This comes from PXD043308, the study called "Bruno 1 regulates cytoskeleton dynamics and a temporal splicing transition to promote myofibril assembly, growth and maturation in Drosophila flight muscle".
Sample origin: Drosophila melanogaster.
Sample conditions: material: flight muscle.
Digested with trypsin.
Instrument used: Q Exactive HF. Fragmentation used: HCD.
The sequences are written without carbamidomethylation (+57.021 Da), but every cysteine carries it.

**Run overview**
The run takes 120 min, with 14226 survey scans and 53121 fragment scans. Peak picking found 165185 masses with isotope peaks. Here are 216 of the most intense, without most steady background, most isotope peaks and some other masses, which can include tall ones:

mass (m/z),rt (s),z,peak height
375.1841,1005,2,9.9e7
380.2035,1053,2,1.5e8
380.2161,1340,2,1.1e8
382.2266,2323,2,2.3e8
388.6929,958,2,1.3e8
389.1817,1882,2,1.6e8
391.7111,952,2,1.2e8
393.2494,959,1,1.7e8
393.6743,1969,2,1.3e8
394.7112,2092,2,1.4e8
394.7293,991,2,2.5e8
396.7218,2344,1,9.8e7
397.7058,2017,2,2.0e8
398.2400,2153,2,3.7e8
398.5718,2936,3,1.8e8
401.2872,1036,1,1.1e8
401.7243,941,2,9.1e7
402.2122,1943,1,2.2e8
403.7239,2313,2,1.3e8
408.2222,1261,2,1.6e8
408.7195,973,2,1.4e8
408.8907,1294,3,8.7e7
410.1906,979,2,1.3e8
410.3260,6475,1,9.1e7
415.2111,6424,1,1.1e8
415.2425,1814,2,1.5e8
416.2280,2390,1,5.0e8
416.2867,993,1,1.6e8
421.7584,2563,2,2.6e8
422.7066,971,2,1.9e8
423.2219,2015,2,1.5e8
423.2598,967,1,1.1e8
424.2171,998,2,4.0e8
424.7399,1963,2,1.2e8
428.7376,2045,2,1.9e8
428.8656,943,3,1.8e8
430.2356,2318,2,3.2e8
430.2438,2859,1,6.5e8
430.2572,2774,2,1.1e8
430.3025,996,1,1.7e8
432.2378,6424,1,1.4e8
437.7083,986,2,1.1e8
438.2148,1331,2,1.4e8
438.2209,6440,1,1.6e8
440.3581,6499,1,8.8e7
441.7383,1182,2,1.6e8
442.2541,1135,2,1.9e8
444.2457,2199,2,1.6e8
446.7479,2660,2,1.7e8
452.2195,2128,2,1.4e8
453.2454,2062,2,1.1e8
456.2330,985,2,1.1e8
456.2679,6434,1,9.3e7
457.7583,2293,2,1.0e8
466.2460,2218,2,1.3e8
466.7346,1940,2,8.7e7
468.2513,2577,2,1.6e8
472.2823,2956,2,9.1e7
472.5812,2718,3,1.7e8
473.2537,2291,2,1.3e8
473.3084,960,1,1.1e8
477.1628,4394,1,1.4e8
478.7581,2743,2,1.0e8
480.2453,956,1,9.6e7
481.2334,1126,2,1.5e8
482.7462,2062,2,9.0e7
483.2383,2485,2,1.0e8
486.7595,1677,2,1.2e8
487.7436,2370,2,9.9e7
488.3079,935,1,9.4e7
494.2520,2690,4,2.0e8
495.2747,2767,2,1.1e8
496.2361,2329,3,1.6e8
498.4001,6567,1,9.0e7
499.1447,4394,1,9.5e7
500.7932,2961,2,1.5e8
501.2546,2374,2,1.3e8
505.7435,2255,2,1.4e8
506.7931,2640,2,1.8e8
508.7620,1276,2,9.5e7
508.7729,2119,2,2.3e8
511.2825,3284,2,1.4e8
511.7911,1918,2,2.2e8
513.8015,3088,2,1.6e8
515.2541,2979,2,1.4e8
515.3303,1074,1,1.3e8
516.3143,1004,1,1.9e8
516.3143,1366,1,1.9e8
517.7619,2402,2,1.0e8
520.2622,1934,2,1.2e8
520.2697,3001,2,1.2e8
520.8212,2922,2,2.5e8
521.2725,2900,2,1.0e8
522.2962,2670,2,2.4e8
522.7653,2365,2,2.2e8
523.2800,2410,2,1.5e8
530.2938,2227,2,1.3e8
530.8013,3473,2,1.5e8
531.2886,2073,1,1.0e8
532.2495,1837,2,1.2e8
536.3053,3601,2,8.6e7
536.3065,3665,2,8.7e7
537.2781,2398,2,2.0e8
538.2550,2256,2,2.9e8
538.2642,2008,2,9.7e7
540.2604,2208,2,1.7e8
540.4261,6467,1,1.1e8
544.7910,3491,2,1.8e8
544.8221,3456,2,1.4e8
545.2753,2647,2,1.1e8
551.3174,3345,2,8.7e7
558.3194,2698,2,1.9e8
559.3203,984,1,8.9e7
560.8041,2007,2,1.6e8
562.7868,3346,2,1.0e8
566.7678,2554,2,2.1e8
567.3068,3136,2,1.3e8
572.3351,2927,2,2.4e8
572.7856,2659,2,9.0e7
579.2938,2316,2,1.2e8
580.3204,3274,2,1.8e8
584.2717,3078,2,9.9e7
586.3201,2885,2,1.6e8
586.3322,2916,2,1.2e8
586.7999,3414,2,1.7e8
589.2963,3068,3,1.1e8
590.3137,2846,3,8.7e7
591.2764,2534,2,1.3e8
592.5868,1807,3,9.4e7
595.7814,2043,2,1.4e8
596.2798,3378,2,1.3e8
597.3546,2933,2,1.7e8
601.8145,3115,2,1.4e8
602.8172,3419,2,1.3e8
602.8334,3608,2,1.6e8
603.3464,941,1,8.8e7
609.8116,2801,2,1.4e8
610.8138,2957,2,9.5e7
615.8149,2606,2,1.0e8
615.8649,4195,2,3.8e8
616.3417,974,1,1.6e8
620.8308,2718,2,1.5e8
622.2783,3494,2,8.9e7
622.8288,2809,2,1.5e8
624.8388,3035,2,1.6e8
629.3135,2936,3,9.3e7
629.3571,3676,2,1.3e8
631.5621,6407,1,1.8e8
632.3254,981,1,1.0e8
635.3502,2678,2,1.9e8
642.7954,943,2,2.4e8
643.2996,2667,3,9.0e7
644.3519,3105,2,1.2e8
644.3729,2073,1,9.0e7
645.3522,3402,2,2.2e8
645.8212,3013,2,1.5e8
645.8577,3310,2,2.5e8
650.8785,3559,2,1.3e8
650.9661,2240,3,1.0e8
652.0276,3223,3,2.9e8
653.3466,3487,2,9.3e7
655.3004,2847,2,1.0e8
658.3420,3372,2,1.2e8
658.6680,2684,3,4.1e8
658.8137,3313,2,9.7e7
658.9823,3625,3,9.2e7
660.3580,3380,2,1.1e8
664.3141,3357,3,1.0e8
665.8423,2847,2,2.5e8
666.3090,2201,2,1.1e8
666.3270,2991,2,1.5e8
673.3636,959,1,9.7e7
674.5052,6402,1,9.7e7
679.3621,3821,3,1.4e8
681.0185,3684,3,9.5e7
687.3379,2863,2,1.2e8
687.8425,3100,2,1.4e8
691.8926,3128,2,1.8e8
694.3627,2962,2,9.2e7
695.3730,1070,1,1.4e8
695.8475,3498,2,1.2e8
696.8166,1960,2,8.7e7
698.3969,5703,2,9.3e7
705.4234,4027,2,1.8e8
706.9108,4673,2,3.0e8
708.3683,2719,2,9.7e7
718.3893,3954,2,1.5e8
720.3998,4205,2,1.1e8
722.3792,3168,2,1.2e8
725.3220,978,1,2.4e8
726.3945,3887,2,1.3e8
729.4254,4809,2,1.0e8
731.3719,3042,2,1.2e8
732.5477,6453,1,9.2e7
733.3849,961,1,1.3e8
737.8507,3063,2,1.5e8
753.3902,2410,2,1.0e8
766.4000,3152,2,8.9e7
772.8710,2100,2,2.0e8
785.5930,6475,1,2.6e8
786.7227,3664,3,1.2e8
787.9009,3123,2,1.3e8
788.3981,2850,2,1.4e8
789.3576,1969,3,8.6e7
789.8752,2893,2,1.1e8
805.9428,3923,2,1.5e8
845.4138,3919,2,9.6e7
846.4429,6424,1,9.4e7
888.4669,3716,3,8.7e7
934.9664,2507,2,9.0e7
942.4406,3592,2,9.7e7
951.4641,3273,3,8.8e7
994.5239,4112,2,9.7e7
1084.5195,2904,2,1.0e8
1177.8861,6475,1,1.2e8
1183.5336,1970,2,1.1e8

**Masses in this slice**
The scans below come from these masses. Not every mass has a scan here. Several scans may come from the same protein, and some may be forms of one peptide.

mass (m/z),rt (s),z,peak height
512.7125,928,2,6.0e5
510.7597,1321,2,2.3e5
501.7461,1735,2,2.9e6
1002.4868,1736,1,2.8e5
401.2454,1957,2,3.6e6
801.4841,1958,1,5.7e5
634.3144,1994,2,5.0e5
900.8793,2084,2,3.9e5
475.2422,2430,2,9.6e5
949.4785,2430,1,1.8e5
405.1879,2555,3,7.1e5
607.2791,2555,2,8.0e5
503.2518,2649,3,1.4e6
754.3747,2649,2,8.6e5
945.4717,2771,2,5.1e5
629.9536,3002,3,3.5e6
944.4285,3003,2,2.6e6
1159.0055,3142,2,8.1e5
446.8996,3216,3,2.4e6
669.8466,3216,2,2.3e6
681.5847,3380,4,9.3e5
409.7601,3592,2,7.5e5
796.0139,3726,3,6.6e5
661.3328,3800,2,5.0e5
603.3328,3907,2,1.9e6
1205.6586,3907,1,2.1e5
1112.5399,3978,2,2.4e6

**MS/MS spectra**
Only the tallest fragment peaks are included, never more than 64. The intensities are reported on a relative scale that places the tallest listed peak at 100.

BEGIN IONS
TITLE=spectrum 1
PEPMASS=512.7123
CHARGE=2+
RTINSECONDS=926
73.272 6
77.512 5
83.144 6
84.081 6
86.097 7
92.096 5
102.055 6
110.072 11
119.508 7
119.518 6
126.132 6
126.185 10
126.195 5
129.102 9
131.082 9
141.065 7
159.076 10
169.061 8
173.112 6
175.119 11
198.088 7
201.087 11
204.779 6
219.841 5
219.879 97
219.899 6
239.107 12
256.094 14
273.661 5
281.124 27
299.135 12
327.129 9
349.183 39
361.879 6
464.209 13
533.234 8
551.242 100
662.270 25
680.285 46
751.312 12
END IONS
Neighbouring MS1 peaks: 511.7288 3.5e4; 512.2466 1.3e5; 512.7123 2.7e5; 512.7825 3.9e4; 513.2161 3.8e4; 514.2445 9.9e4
Assigned peaks: 175.119 = y1 +R, 349.183 = y3 +SS, 464.209 = y4 +D, 551.242 = y5 +S, 680.285 = y6 +E, 533.234 = y5-H2O, 662.270 = y6-H2O, 169.061 = b2-H2O, 256.094 = b3-H2O, 327.129 = b4-H2O, 102.055 = a1, 159.076 = a2, 201.087 = internal AE
Putative peptide: EGSAESDSSR (99%)
Source protein: GH08870p (gb, Q9VB75)

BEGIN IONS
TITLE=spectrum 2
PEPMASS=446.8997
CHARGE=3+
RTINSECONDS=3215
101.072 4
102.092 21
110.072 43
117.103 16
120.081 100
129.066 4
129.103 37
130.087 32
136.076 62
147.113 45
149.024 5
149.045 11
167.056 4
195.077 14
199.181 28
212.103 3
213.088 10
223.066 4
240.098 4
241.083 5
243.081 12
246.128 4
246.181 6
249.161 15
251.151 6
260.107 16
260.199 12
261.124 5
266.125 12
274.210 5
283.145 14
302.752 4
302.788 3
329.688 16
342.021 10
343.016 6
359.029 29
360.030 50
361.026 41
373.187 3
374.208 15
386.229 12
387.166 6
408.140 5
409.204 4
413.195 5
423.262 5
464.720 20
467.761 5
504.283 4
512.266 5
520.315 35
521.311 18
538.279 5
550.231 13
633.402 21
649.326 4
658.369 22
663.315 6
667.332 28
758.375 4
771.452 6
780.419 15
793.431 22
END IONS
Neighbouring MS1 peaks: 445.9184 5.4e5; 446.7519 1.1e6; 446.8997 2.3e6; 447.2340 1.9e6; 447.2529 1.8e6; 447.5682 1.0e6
Assigned peaks: 147.113 = y1 +K, 246.181 = y2 +V, 521.311 = y4 +QF, 658.369 = y5 +H, 329.688 = y5^2, 771.452 = y6 +L, 386.229 = y6^2, 467.761 = y7^2 +Y, 129.103 = y1-H2O, 130.087 = y1-NH3, 504.283 = y4-NH3, 240.098 = b2-H2O, 241.083 = b2-NH3, 387.166 = b3-H2O, 550.231 = b4-H2O, 663.315 = b5-H2O, 464.720 = b7-H2O^2, 101.072 = a1, 251.151 = internal LH, 266.125 = internal HQ, 413.195 = internal HQF, 512.266 = internal HQFV, 110.072 = imm. H, 120.081 = imm. F, 136.076 = imm. Y
Putative peptide: QEFYLHQFVK (99%)
Source protein: alpha-glucosidase (Mal-A5, Q5U124)

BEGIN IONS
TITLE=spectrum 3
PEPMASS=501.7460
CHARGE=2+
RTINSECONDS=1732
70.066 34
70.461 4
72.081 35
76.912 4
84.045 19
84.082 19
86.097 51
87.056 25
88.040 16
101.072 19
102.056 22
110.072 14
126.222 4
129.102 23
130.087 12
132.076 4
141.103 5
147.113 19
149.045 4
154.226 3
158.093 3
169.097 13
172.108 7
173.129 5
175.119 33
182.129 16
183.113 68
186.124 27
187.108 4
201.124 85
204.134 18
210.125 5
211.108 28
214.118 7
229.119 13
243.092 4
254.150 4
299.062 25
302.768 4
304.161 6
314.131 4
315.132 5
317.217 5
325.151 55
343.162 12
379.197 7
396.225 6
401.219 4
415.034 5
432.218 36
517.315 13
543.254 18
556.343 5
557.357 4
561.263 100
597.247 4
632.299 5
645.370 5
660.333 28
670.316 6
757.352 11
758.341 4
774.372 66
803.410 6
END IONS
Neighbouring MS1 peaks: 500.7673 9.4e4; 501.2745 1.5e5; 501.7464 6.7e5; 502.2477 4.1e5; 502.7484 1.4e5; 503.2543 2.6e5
Assigned peaks: 175.119 = y1 +R, 304.161 = y2 +E, 432.218 = y3 +Q, 561.263 = y4 +E, 660.333 = y5 +V, 774.372 = y6 +N, 229.119 = b2 +EV, 343.162 = b3 +N, 158.093 = y1-NH3, 543.254 = y4-H2O, 757.352 = y6-NH3, 211.108 = b2-H2O, 325.151 = b3-H2O, 102.056 = a1, 201.124 = a2, 186.124 = internal VN-CO, 214.118 = internal VN, 72.081 = imm. V, 84.045 = imm. E-H2O, 87.056 = imm. N, 101.072 = imm. Q
Putative peptide: EVNVEQER (99%)
Source protein: alpha-glucosidase (Mal-A5, Q5U124)

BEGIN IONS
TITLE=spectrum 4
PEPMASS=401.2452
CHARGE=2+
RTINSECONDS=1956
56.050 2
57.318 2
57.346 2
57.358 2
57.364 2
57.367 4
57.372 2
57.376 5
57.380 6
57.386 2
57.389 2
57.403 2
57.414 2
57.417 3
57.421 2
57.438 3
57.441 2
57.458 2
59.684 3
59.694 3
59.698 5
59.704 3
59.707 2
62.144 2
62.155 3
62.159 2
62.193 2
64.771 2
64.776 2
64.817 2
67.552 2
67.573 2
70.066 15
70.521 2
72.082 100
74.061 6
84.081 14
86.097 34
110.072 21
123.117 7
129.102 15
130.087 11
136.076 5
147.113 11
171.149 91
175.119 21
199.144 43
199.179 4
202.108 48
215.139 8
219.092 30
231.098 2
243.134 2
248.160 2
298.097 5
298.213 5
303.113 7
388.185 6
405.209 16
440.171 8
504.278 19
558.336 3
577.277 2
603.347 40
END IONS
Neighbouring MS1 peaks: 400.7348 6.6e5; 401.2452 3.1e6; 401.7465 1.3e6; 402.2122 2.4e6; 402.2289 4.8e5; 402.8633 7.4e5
Assigned peaks: 175.119 = y1 +R, 405.209 = y3 +TE, 504.278 = y4 +V, 603.347 = y5 +V, 199.144 = b2 +VV, 298.213 = b3 +V, 388.185 = y3-NH3, 171.149 = a2, 231.098 = internal TE, 72.082 = imm. V, 74.061 = imm. T
Putative peptide: VVVVTER (85%)
Source protein: alpha-glucosidase (Mal-A5, Q5U124)

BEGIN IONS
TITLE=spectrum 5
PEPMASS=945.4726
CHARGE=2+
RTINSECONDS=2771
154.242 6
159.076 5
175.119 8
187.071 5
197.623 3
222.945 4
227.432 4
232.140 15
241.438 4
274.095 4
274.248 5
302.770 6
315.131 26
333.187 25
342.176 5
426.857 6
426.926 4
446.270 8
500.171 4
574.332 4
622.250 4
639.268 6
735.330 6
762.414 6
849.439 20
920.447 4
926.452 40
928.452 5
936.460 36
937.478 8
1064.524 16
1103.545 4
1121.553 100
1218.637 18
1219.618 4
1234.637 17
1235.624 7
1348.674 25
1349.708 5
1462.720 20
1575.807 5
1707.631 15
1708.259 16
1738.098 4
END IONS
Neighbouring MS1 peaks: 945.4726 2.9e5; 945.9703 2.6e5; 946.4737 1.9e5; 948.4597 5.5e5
Assigned peaks: 175.119 = y1 +R, 232.140 = y2 +G, 333.187 = y3 +T, 446.270 = y4 +I, 574.332 = y5 +Q, 762.414 = y7 +ST, 849.439 = y8 +S, 936.460 = y9 +S, 1064.524 = y10 +Q, 1121.553 = y11 +G, 1234.637 = y12 +L, 1348.674 = y13 +N, 1462.720 = y14 +N, 1575.807 = y15 +L, 187.071 = b2 +GE, 315.131 = b3 +Q, 1103.545 = y11-H2O, 639.268 = b6-NH3, 159.076 = a2, 342.176 = internal LNN
Putative peptide: GEQLNNLGQSSSTQITGR (99%)
Source protein: NF-kappa-B inhibitor cactus (cact, Q03017)

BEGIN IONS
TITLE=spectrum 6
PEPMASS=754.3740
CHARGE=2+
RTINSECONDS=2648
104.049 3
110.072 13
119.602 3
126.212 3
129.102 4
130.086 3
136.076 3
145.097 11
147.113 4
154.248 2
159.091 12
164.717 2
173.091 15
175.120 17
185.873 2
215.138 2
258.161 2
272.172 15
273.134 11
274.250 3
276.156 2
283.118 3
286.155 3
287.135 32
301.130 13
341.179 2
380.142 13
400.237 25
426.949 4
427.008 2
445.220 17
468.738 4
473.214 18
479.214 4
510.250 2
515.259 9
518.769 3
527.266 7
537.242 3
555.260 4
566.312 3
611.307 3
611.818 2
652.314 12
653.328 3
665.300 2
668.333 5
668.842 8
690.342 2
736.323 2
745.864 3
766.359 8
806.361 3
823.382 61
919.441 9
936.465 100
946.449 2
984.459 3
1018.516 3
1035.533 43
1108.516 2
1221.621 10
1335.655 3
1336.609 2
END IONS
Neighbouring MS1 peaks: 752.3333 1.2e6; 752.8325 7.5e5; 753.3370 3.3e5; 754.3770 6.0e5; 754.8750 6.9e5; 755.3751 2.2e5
Assigned peaks: 175.120 = y1 +R, 272.172 = y2 +P, 515.259 = y4 +DQ, 652.314 = y5 +H, 766.359 = y6 +N, 823.382 = y7 +G, 936.465 = y8 +L, 468.738 = y8^2, 1035.533 = y9 +V, 1221.621 = y10 +W, 611.307 = y10^2, 1335.655 = y11 +N, 668.333 = y11^2, 173.091 = b2 +TA, 287.135 = b3 +N, 473.214 = b4 +W, 1108.516 = b10, 806.361 = y7-NH3, 919.441 = y8-NH3, 1018.516 = y9-NH3, 555.260 = b5-NH3, 145.097 = a2, 445.220 = a4, 745.864 = parent-NH3^2, 258.161 = internal WV-CO, 273.134 = internal NW-CO, 286.155 = internal WV, 301.130 = internal NW, 110.072 = imm. H, 159.091 = imm. W
Putative peptide: TANWVLGNHDQPR (99%)
Source protein: alpha-glucosidase (Mal-A5, Q5U124)

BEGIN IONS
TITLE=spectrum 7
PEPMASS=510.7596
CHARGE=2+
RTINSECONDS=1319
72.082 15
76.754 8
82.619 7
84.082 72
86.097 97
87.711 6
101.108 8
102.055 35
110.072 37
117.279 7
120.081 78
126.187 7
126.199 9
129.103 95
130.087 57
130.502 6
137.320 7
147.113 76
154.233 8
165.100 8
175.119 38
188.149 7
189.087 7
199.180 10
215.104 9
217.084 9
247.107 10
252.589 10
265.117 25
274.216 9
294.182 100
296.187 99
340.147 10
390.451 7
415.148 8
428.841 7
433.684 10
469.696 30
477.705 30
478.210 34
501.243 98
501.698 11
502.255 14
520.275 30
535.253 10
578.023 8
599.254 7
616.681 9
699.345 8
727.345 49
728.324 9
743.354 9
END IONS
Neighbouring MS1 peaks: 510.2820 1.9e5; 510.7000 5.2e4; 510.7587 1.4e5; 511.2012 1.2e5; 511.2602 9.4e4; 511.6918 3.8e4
Assigned peaks: 147.113 = y1 +K, 294.182 = y2 +F, 520.275 = y4 +PE, 501.243 = b5, 727.345 = b7 +PE, 129.103 = y1-H2O, 130.087 = y1-NH3, 699.345 = a7, 84.082 = imm. K-NH3, 101.108 = imm. K, 102.055 = imm. E, 120.081 = imm. F
Putative peptide: SAARDPEFK (45%)
Source protein: alpha-glucosidase (Mal-A5, Q5U124), if the peptide is right

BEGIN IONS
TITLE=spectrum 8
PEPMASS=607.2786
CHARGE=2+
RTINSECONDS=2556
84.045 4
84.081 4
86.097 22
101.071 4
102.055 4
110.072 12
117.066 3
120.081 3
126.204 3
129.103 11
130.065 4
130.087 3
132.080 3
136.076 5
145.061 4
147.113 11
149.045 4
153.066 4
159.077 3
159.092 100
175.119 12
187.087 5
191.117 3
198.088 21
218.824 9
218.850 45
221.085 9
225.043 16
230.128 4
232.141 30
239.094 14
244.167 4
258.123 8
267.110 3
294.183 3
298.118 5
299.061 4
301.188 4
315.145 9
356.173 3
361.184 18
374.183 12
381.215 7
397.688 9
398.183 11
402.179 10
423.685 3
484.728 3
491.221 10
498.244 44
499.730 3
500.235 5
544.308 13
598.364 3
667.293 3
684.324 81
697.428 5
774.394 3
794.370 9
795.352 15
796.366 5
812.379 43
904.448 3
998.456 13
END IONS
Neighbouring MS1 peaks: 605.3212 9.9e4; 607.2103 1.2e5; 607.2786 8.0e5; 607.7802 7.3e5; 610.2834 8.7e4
Assigned peaks: 175.119 = y1 +R, 232.141 = y2 +G, 361.184 = y3 +E, 498.244 = y4 +H, 684.324 = y5 +W, 812.379 = y6 +Q, 998.456 = y7 +W, 499.730 = y7^2, 145.061 = b2 +GS, 402.179 = b4 +AW, 667.293 = y5-NH3, 794.370 = y6-H2O, 795.352 = y6-NH3, 397.688 = y6-H2O^2, 398.183 = y6-NH3^2, 491.221 = y7-NH3^2, 198.088 = b3-H2O, 117.066 = a2, 374.183 = a4, 159.077 = internal SA, 230.128 = internal AW-CO, 258.123 = internal AW, 267.110 = internal HE, 315.145 = internal WQ, 84.045 = imm. E-H2O, 101.071 = imm. Q, 102.055 = imm. E, 110.072 = imm. H, 159.092 = imm. W
Putative peptide: GSAWQWHEGR (99%)
Source protein: alpha-glucosidase (Mal-A5, Q5U124)

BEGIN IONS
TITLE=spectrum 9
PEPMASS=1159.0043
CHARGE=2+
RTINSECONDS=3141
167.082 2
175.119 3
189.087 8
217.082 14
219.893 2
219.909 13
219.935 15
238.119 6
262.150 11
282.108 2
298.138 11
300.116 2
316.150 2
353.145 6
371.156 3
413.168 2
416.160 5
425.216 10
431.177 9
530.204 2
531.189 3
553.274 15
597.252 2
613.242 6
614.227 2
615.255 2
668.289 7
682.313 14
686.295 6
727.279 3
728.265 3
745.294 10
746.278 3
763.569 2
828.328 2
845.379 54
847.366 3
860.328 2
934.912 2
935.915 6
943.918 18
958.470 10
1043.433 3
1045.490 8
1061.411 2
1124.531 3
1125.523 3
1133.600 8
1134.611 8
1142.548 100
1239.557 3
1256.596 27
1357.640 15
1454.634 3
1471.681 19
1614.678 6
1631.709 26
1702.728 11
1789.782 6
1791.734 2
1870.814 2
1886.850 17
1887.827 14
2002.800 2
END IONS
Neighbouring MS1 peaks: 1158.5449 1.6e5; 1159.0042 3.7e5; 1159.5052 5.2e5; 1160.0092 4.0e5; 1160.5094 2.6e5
Assigned peaks: 175.119 = y1 +R, 262.150 = y2 +S, 425.216 = y3 +Y, 553.274 = y4 +Q, 682.313 = y5 +E, 845.379 = y6 +Y, 958.470 = y7 +I, 1045.490 = y8 +S, 1142.548 = y9 +P, 1256.596 = y10 +N, 1357.640 = y11 +T, 1471.681 = y12 +N, 1631.709 = y13 +C, 1702.728 = y14 +A, 1789.782 = y15 +S, 1886.850 = y16 +P, 943.918 = y16^2, 217.082 = b2 +DT, 316.150 = b3 +V, 431.177 = b4 +D, 615.255 = b6 +PS, 686.295 = b7 +A, 1061.411 = b10 +CNT, 1124.531 = y9-H2O, 1125.523 = y9-NH3, 1239.557 = y10-NH3, 1614.678 = y13-NH3, 934.912 = y16-H2O^2, 298.138 = b3-H2O, 413.168 = b4-H2O, 597.252 = b6-H2O, 668.289 = b7-H2O, 828.328 = b8-H2O, 1454.634 = b14-H2O, 189.087 = a2, 371.156 = internal DPSA, 416.160 = internal PSAC, 530.204 = internal PSACN
Putative peptide: DTVDPSACNTNPSIYEQYSR (99%)
Source protein: alpha-glucosidase (Mal-A5, Q5U124)

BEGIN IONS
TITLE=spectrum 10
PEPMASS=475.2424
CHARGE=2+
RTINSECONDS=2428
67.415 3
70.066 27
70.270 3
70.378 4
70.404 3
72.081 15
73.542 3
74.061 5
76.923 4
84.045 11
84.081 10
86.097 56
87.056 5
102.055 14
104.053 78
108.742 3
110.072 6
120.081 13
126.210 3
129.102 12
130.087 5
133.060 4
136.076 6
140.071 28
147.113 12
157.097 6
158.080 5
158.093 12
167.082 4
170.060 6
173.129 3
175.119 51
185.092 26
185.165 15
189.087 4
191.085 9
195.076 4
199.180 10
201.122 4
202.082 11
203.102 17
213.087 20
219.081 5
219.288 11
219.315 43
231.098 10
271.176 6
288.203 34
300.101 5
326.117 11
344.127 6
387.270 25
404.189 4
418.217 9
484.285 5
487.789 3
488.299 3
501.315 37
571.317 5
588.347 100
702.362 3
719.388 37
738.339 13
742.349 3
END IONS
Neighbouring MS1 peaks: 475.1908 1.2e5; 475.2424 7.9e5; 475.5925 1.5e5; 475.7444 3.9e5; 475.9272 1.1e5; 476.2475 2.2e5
Assigned peaks: 175.119 = y1 +R, 288.203 = y2 +L, 387.270 = y3 +V, 501.315 = y4 +N, 588.347 = y5 +S, 719.388 = y6 +M, 231.098 = b2 +ET, 158.093 = y1-NH3, 271.176 = y2-NH3, 484.285 = y4-NH3, 571.317 = y5-NH3, 702.362 = y6-NH3, 213.087 = b2-H2O, 344.127 = b3-H2O, 102.055 = a1, 203.102 = a2, 191.085 = internal MS-CO, 202.082 = internal SN, 219.081 = internal MS, 72.081 = imm. V, 74.061 = imm. T, 84.045 = imm. E-H2O, 86.097 = imm. L/I, 87.056 = imm. N, 104.053 = imm. M
Putative peptide: ETMSNVLR (99%)
Source protein: alpha-glucosidase (Mal-A5, Q5U124)

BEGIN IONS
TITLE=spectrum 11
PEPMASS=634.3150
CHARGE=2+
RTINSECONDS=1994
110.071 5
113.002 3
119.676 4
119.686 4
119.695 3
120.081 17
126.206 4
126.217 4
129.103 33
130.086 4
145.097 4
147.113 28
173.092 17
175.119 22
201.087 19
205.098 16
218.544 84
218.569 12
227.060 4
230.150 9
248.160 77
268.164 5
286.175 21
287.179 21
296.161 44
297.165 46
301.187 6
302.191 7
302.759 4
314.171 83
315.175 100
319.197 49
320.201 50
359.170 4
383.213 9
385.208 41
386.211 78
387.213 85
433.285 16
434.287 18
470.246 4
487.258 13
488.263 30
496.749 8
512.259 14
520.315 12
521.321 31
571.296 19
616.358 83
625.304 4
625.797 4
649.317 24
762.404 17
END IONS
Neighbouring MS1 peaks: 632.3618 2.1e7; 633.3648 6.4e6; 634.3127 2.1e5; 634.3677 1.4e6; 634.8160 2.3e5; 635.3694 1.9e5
Assigned peaks: 175.119 = y1 +R, 383.213 = y3 +AH, 512.259 = y4 +E, 649.317 = y5 +H, 762.404 = y6 +I, 496.749 = y8^2 +TE, 205.098 = b2 +FG, 359.170 = b4-H2O, 625.304 = parent-H2O^2, 625.797 = parent-NH3^2, 110.071 = imm. H, 120.081 = imm. F
Putative peptide: FGATEIHEAHR (90%)
Source protein: NF-kappa-B inhibitor cactus (cact, Q03017)

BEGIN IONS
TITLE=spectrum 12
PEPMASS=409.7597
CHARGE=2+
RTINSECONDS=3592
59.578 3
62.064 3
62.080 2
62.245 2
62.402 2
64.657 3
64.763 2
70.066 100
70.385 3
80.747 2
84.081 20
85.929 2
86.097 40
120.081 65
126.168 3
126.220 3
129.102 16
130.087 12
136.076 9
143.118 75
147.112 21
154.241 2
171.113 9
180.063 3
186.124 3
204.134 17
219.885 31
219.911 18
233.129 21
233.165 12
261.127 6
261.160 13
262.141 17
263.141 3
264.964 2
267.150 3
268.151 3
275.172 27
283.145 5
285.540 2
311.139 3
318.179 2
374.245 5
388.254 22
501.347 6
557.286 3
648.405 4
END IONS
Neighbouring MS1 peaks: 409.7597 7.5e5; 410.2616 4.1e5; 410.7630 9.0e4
Assigned peaks: 147.112 = y1 +K, 204.134 = y2 +G, 275.172 = y3 +A, 388.254 = y4 +L, 501.347 = y5 +L, 648.405 = y6 +F, 171.113 = b2 +GL, 318.179 = b3 +F, 129.102 = y1-H2O, 130.087 = y1-NH3, 186.124 = y2-H2O, 143.118 = a2, 233.165 = internal LF-CO, 261.160 = internal LF, 374.245 = internal LFL, 84.081 = imm. K-NH3, 86.097 = imm. L/I, 120.081 = imm. F
Putative peptide: GLFLLAGK (99%)
Source protein: RE42327p (Osi3, Q8SYQ5)

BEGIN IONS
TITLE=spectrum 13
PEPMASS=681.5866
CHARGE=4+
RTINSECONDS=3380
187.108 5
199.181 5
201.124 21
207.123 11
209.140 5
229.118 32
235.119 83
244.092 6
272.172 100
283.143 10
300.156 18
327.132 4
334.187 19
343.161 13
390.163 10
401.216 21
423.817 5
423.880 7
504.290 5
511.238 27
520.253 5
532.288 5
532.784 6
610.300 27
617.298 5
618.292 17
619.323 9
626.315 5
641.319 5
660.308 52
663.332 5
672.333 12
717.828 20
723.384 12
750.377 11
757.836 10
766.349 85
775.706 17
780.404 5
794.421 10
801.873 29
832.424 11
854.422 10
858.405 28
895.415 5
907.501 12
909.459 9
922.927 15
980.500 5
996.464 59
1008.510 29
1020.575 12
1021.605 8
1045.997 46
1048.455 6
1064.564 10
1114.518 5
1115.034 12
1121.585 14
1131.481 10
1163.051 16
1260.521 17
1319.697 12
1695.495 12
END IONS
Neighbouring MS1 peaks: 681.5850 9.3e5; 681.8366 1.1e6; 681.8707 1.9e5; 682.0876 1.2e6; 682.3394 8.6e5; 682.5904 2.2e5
Assigned peaks: 272.172 = y2 +PR, 401.216 = y3 +E, 672.333 = y5 +RD, 660.308 = y10^2, 717.828 = y11^2 +D, 766.349 = y12^2 +P, 511.238 = y12^3, 801.873 = y13^2 +A, 858.405 = y14^2 +I, 922.927 = y15^2 +E, 996.464 = y16^2 +F, 1045.997 = y17^2 +V, 1114.518 = y18^2 +H, 1163.051 = y19^2 +P, 775.706 = y19^3, 229.118 = b2 +ID, 300.156 = b3 +A, 1008.510 = b9, 1121.585 = b10 +I, 757.836 = y12-NH3^2, 201.124 = a2, 207.123 = internal PH-CO, 235.119 = internal PH, 327.132 = internal PDN, 334.187 = internal VPH, 610.300 = internal PHVFE, 723.384 = internal PHVFEI
Putative peptide: IDAVPHVFEIAPDNQNQYRDEPR (99%)
Source protein: alpha-glucosidase (Mal-A5, Q5U124)

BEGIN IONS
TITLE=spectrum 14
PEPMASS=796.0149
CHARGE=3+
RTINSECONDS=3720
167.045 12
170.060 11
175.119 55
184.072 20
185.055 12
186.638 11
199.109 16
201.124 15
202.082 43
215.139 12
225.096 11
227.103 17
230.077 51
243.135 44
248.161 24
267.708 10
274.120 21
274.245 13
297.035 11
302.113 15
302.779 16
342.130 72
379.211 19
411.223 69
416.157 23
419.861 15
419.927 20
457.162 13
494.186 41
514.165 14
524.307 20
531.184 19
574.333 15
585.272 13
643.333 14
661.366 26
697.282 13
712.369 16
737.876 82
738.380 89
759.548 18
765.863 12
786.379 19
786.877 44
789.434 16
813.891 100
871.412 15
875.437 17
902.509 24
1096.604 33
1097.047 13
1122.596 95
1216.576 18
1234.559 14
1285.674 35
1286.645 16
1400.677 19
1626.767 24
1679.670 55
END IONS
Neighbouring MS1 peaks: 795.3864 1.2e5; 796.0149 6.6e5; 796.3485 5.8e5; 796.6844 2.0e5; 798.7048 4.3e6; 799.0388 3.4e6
Assigned peaks: 248.161 = y2 +TK, 411.223 = y3 +Y, 524.307 = y4 +I, 661.366 = y5 +H, 789.434 = y6 +Q, 902.509 = y7 +L, 1122.596 = y9 +GY, 643.333 = y10^2 +Y, 1400.677 = y11 +D, 1626.767 = y13 +PE, 813.891 = y13^2, 871.412 = y14^2 +D, 230.077 = b2 +ND, 416.157 = b3 +W, 531.184 = b4 +D, 202.082 = a2, 342.130 = internal DPE, 379.211 = internal LQH
Putative peptide: NDWDNDPEDYGYLQHIYTK (99%)
Source protein: alpha-glucosidase (Mal-A5, Q5U124)

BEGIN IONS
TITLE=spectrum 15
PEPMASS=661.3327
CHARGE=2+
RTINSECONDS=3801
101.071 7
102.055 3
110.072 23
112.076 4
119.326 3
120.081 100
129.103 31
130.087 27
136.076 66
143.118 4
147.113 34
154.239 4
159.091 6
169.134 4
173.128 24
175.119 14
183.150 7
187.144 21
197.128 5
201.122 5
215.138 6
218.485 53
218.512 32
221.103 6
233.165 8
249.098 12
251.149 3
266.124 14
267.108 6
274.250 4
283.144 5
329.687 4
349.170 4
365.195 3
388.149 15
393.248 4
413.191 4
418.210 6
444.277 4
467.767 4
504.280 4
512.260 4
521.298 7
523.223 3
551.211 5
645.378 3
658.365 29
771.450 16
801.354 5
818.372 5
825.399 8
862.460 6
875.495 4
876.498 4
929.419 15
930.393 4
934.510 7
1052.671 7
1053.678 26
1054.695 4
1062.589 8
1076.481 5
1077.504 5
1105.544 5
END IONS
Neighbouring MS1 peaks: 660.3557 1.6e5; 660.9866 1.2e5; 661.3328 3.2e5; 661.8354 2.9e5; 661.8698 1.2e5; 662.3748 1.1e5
Relative to scan 2, this peptide measures about 17.03 Da lighter. The peaks in common include scan 2's y1, y5, y5^2 and y6.
Assigned peaks: 147.113 = y1 +K, 393.248 = y3 +FV, 658.365 = y5 +HQ, 329.687 = y5^2, 771.450 = y6 +L, 934.510 = y7 +Y, 388.149 = b3 +(-17.03)-QEF, 551.211 = b4 +Y, 801.354 = b6 +LH, 929.419 = b7 +Q, 1076.481 = b8 +F, 129.103 = y1-H2O, 130.087 = y1-NH3, 504.280 = y4-NH3, 251.149 = internal LH, 266.124 = internal HQ, 413.191 = internal HQF, 512.260 = internal HQFV, 101.071 = imm. Q, 102.055 = imm. E, 110.072 = imm. H, 120.081 = imm. F, 136.076 = imm. Y
Putative peptide: (-17.03)-QEFYLHQFVK (99%)
Source protein: alpha-glucosidase (Mal-A5, Q5U124)

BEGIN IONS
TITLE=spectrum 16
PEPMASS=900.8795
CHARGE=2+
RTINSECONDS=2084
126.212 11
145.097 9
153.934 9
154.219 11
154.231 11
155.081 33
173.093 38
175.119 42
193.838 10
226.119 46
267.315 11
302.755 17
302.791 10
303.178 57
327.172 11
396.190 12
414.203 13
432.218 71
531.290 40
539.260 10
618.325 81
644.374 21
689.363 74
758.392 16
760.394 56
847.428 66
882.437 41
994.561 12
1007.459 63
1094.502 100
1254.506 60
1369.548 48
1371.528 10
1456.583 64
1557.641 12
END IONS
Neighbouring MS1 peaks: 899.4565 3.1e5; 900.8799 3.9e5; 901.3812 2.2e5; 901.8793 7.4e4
Assigned peaks: 175.119 = y1 +R, 303.178 = y2 +Q, 432.218 = y3 +E, 531.290 = y4 +V, 618.325 = y5 +S, 689.363 = y6 +A, 760.394 = y7 +A, 847.428 = y8 +S, 1007.459 = y9 +C, 1094.502 = y10 +S, 1254.506 = y11 +C, 1456.583 = y13 +SD, 1557.641 = y14 +T, 173.093 = b2 +AT, 1369.548 = b14, 155.081 = b2-H2O, 226.119 = b3-H2O, 327.172 = b4-H2O, 414.203 = b5-H2O, 145.097 = a2
Putative peptide: ATATSDCSCSAASVEQR (99%)
Source protein: NF-kappa-B inhibitor cactus (cact, Q03017)

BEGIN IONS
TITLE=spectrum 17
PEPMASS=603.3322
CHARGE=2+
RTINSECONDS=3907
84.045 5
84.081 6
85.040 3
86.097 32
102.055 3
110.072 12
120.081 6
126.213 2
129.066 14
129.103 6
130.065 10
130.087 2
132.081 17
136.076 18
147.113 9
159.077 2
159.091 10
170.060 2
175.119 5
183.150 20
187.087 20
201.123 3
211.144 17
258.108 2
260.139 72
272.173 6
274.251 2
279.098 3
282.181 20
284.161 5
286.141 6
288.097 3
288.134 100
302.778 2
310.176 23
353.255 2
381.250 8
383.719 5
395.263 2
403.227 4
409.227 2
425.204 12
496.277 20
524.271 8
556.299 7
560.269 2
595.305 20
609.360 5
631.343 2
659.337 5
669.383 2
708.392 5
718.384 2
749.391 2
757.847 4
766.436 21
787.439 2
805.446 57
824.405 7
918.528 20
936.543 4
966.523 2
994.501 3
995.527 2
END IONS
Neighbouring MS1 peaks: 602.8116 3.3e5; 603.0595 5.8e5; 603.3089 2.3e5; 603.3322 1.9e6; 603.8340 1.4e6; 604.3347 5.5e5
Assigned peaks: 147.113 = y1 +K, 310.176 = y2 +Y, 425.204 = y3 +D, 524.271 = y4 +V, 595.305 = y5 +A, 708.392 = y6 +I, 805.446 = y7 +P, 403.227 = y7^2, 918.528 = y8 +L, 288.134 = b2 +TW, 129.103 = y1-H2O, 130.087 = y1-NH3, 787.439 = y7-H2O, 260.139 = a2, 183.150 = internal LP-CO, 211.144 = internal LP, 279.098 = internal DY, 282.181 = internal PIA, 286.141 = internal AVD, 381.250 = internal PIAV, 395.263 = internal LPIA, 496.277 = internal PIAVD, 659.337 = internal PIAVDY, 84.081 = imm. K-NH3, 86.097 = imm. L/I, 136.076 = imm. Y, 159.091 = imm. W
Putative peptide: TWLPIAVDYK (99%)
Source protein: alpha-glucosidase (Mal-A5, Q5U124)

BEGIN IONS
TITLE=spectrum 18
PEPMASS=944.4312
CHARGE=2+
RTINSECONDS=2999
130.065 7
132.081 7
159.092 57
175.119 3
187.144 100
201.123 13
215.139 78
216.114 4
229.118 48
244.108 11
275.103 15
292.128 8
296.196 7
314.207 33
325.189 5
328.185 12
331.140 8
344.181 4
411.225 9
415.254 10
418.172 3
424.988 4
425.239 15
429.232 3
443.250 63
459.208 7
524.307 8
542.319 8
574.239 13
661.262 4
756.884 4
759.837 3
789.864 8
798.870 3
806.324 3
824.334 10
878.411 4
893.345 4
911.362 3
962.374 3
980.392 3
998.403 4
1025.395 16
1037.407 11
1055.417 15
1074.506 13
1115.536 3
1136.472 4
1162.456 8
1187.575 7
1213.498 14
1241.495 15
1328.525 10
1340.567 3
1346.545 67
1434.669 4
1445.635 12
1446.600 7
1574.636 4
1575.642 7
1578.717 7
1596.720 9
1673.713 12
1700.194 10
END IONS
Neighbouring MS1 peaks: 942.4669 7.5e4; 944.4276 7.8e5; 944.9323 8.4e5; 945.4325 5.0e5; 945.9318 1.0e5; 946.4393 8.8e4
Assigned peaks: 292.128 = y2 +WS, 1025.395 = y9, 1162.456 = y10 +H, 1346.545 = y12 +PS, 1445.635 = y13 +V, 1574.636 = y14 +E, 1673.713 = y15 +V, 215.139 = b2 +TI, 314.207 = b3 +V, 443.250 = b4 +E, 542.319 = b5 +V, 1115.536 = b10, 1596.720 = b15, 798.870 = b15^2, 331.140 = y3-H2O, 418.172 = y4-H2O, 1328.525 = y12-H2O, 296.196 = b3-H2O, 425.239 = b4-H2O, 524.307 = b5-H2O, 1434.669 = b13-H2O, 1578.717 = b15-H2O, 789.864 = b15-H2O^2, 187.144 = a2, 415.254 = a4, 201.123 = internal VE-CO, 216.114 = internal GW-CO, 229.118 = internal VE, 244.108 = internal GW, 328.185 = internal VEV, 459.208 = internal PSHH, 574.239 = internal PSHHD, 159.092 = imm. W, 1575.642 = y14 iso1
Putative peptide: TIVEVPSHHDSYSSGWS (99%)
Source protein: RE42327p (Osi3, Q8SYQ5)

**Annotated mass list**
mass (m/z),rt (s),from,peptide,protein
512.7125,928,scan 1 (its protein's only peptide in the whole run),EGSAESDSSR,GH08870p (Q9VB75) (rests on one peptide)
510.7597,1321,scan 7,SAARDPEFK (only a guess),"Mal-A5, if the peptide is right"
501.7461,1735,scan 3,EVNVEQER,Mal-A5
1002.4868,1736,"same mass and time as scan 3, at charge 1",EVNVEQER,Mal-A5
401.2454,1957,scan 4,VVVVTER,Mal-A5
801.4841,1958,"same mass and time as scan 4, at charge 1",VVVVTER,Mal-A5
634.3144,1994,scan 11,FGATEIHEAHR,cact
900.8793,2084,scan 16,ATATSDCSCSAASVEQR,cact
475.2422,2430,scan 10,ETMSNVLR,Mal-A5
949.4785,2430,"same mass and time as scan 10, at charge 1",ETMSNVLR,Mal-A5
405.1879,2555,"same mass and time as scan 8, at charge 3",GSAWQWHEGR,Mal-A5
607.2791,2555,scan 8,GSAWQWHEGR,Mal-A5
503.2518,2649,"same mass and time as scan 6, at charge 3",TANWVLGNHDQPR,Mal-A5
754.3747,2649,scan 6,TANWVLGNHDQPR,Mal-A5
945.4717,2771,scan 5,GEQLNNLGQSSSTQITGR,cact
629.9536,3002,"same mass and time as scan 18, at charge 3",TIVEVPSHHDSYSSGWS,Osi3
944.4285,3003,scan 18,TIVEVPSHHDSYSSGWS,Osi3
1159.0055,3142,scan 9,DTVDPSACNTNPSIYEQYSR,Mal-A5
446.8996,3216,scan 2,QEFYLHQFVK,Mal-A5
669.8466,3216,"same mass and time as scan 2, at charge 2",QEFYLHQFVK,Mal-A5
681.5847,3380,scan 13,IDAVPHVFEIAPDNQNQYRDEPR,Mal-A5
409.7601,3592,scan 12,GLFLLAGK,Osi3
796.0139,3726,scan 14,NDWDNDPEDYGYLQHIYTK,Mal-A5
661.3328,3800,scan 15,(-17.03)-QEFYLHQFVK,Mal-A5
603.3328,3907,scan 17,TWLPIAVDYK,Mal-A5
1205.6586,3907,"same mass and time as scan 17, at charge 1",TWLPIAVDYK,Mal-A5
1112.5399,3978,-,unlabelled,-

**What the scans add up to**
- Scans 2, 3, 4, 6, 8, 9, 10, 13, 14, 15 and 17: 10 peptides of alpha-glucosidase (Mal-A5, Q5U124). These scans cover residues 188-207, 221-228, 240-281, 371-383, 426-445, 468-485 and 563-569 of its 630 residues. Scan 7 may belong here too.
- Scans 5, 11 and 16: 3 peptides of NF-kappa-B inhibitor cactus (cact, Q03017). These scans cover residues 14-30, 168-185 and 322-332 of its 500 residues.
- Scans 12 and 18: 2 peptides of RE42327p (Osi3, Q8SYQ5). These scans cover residues 195-202 and 228-244 of its 288 residues.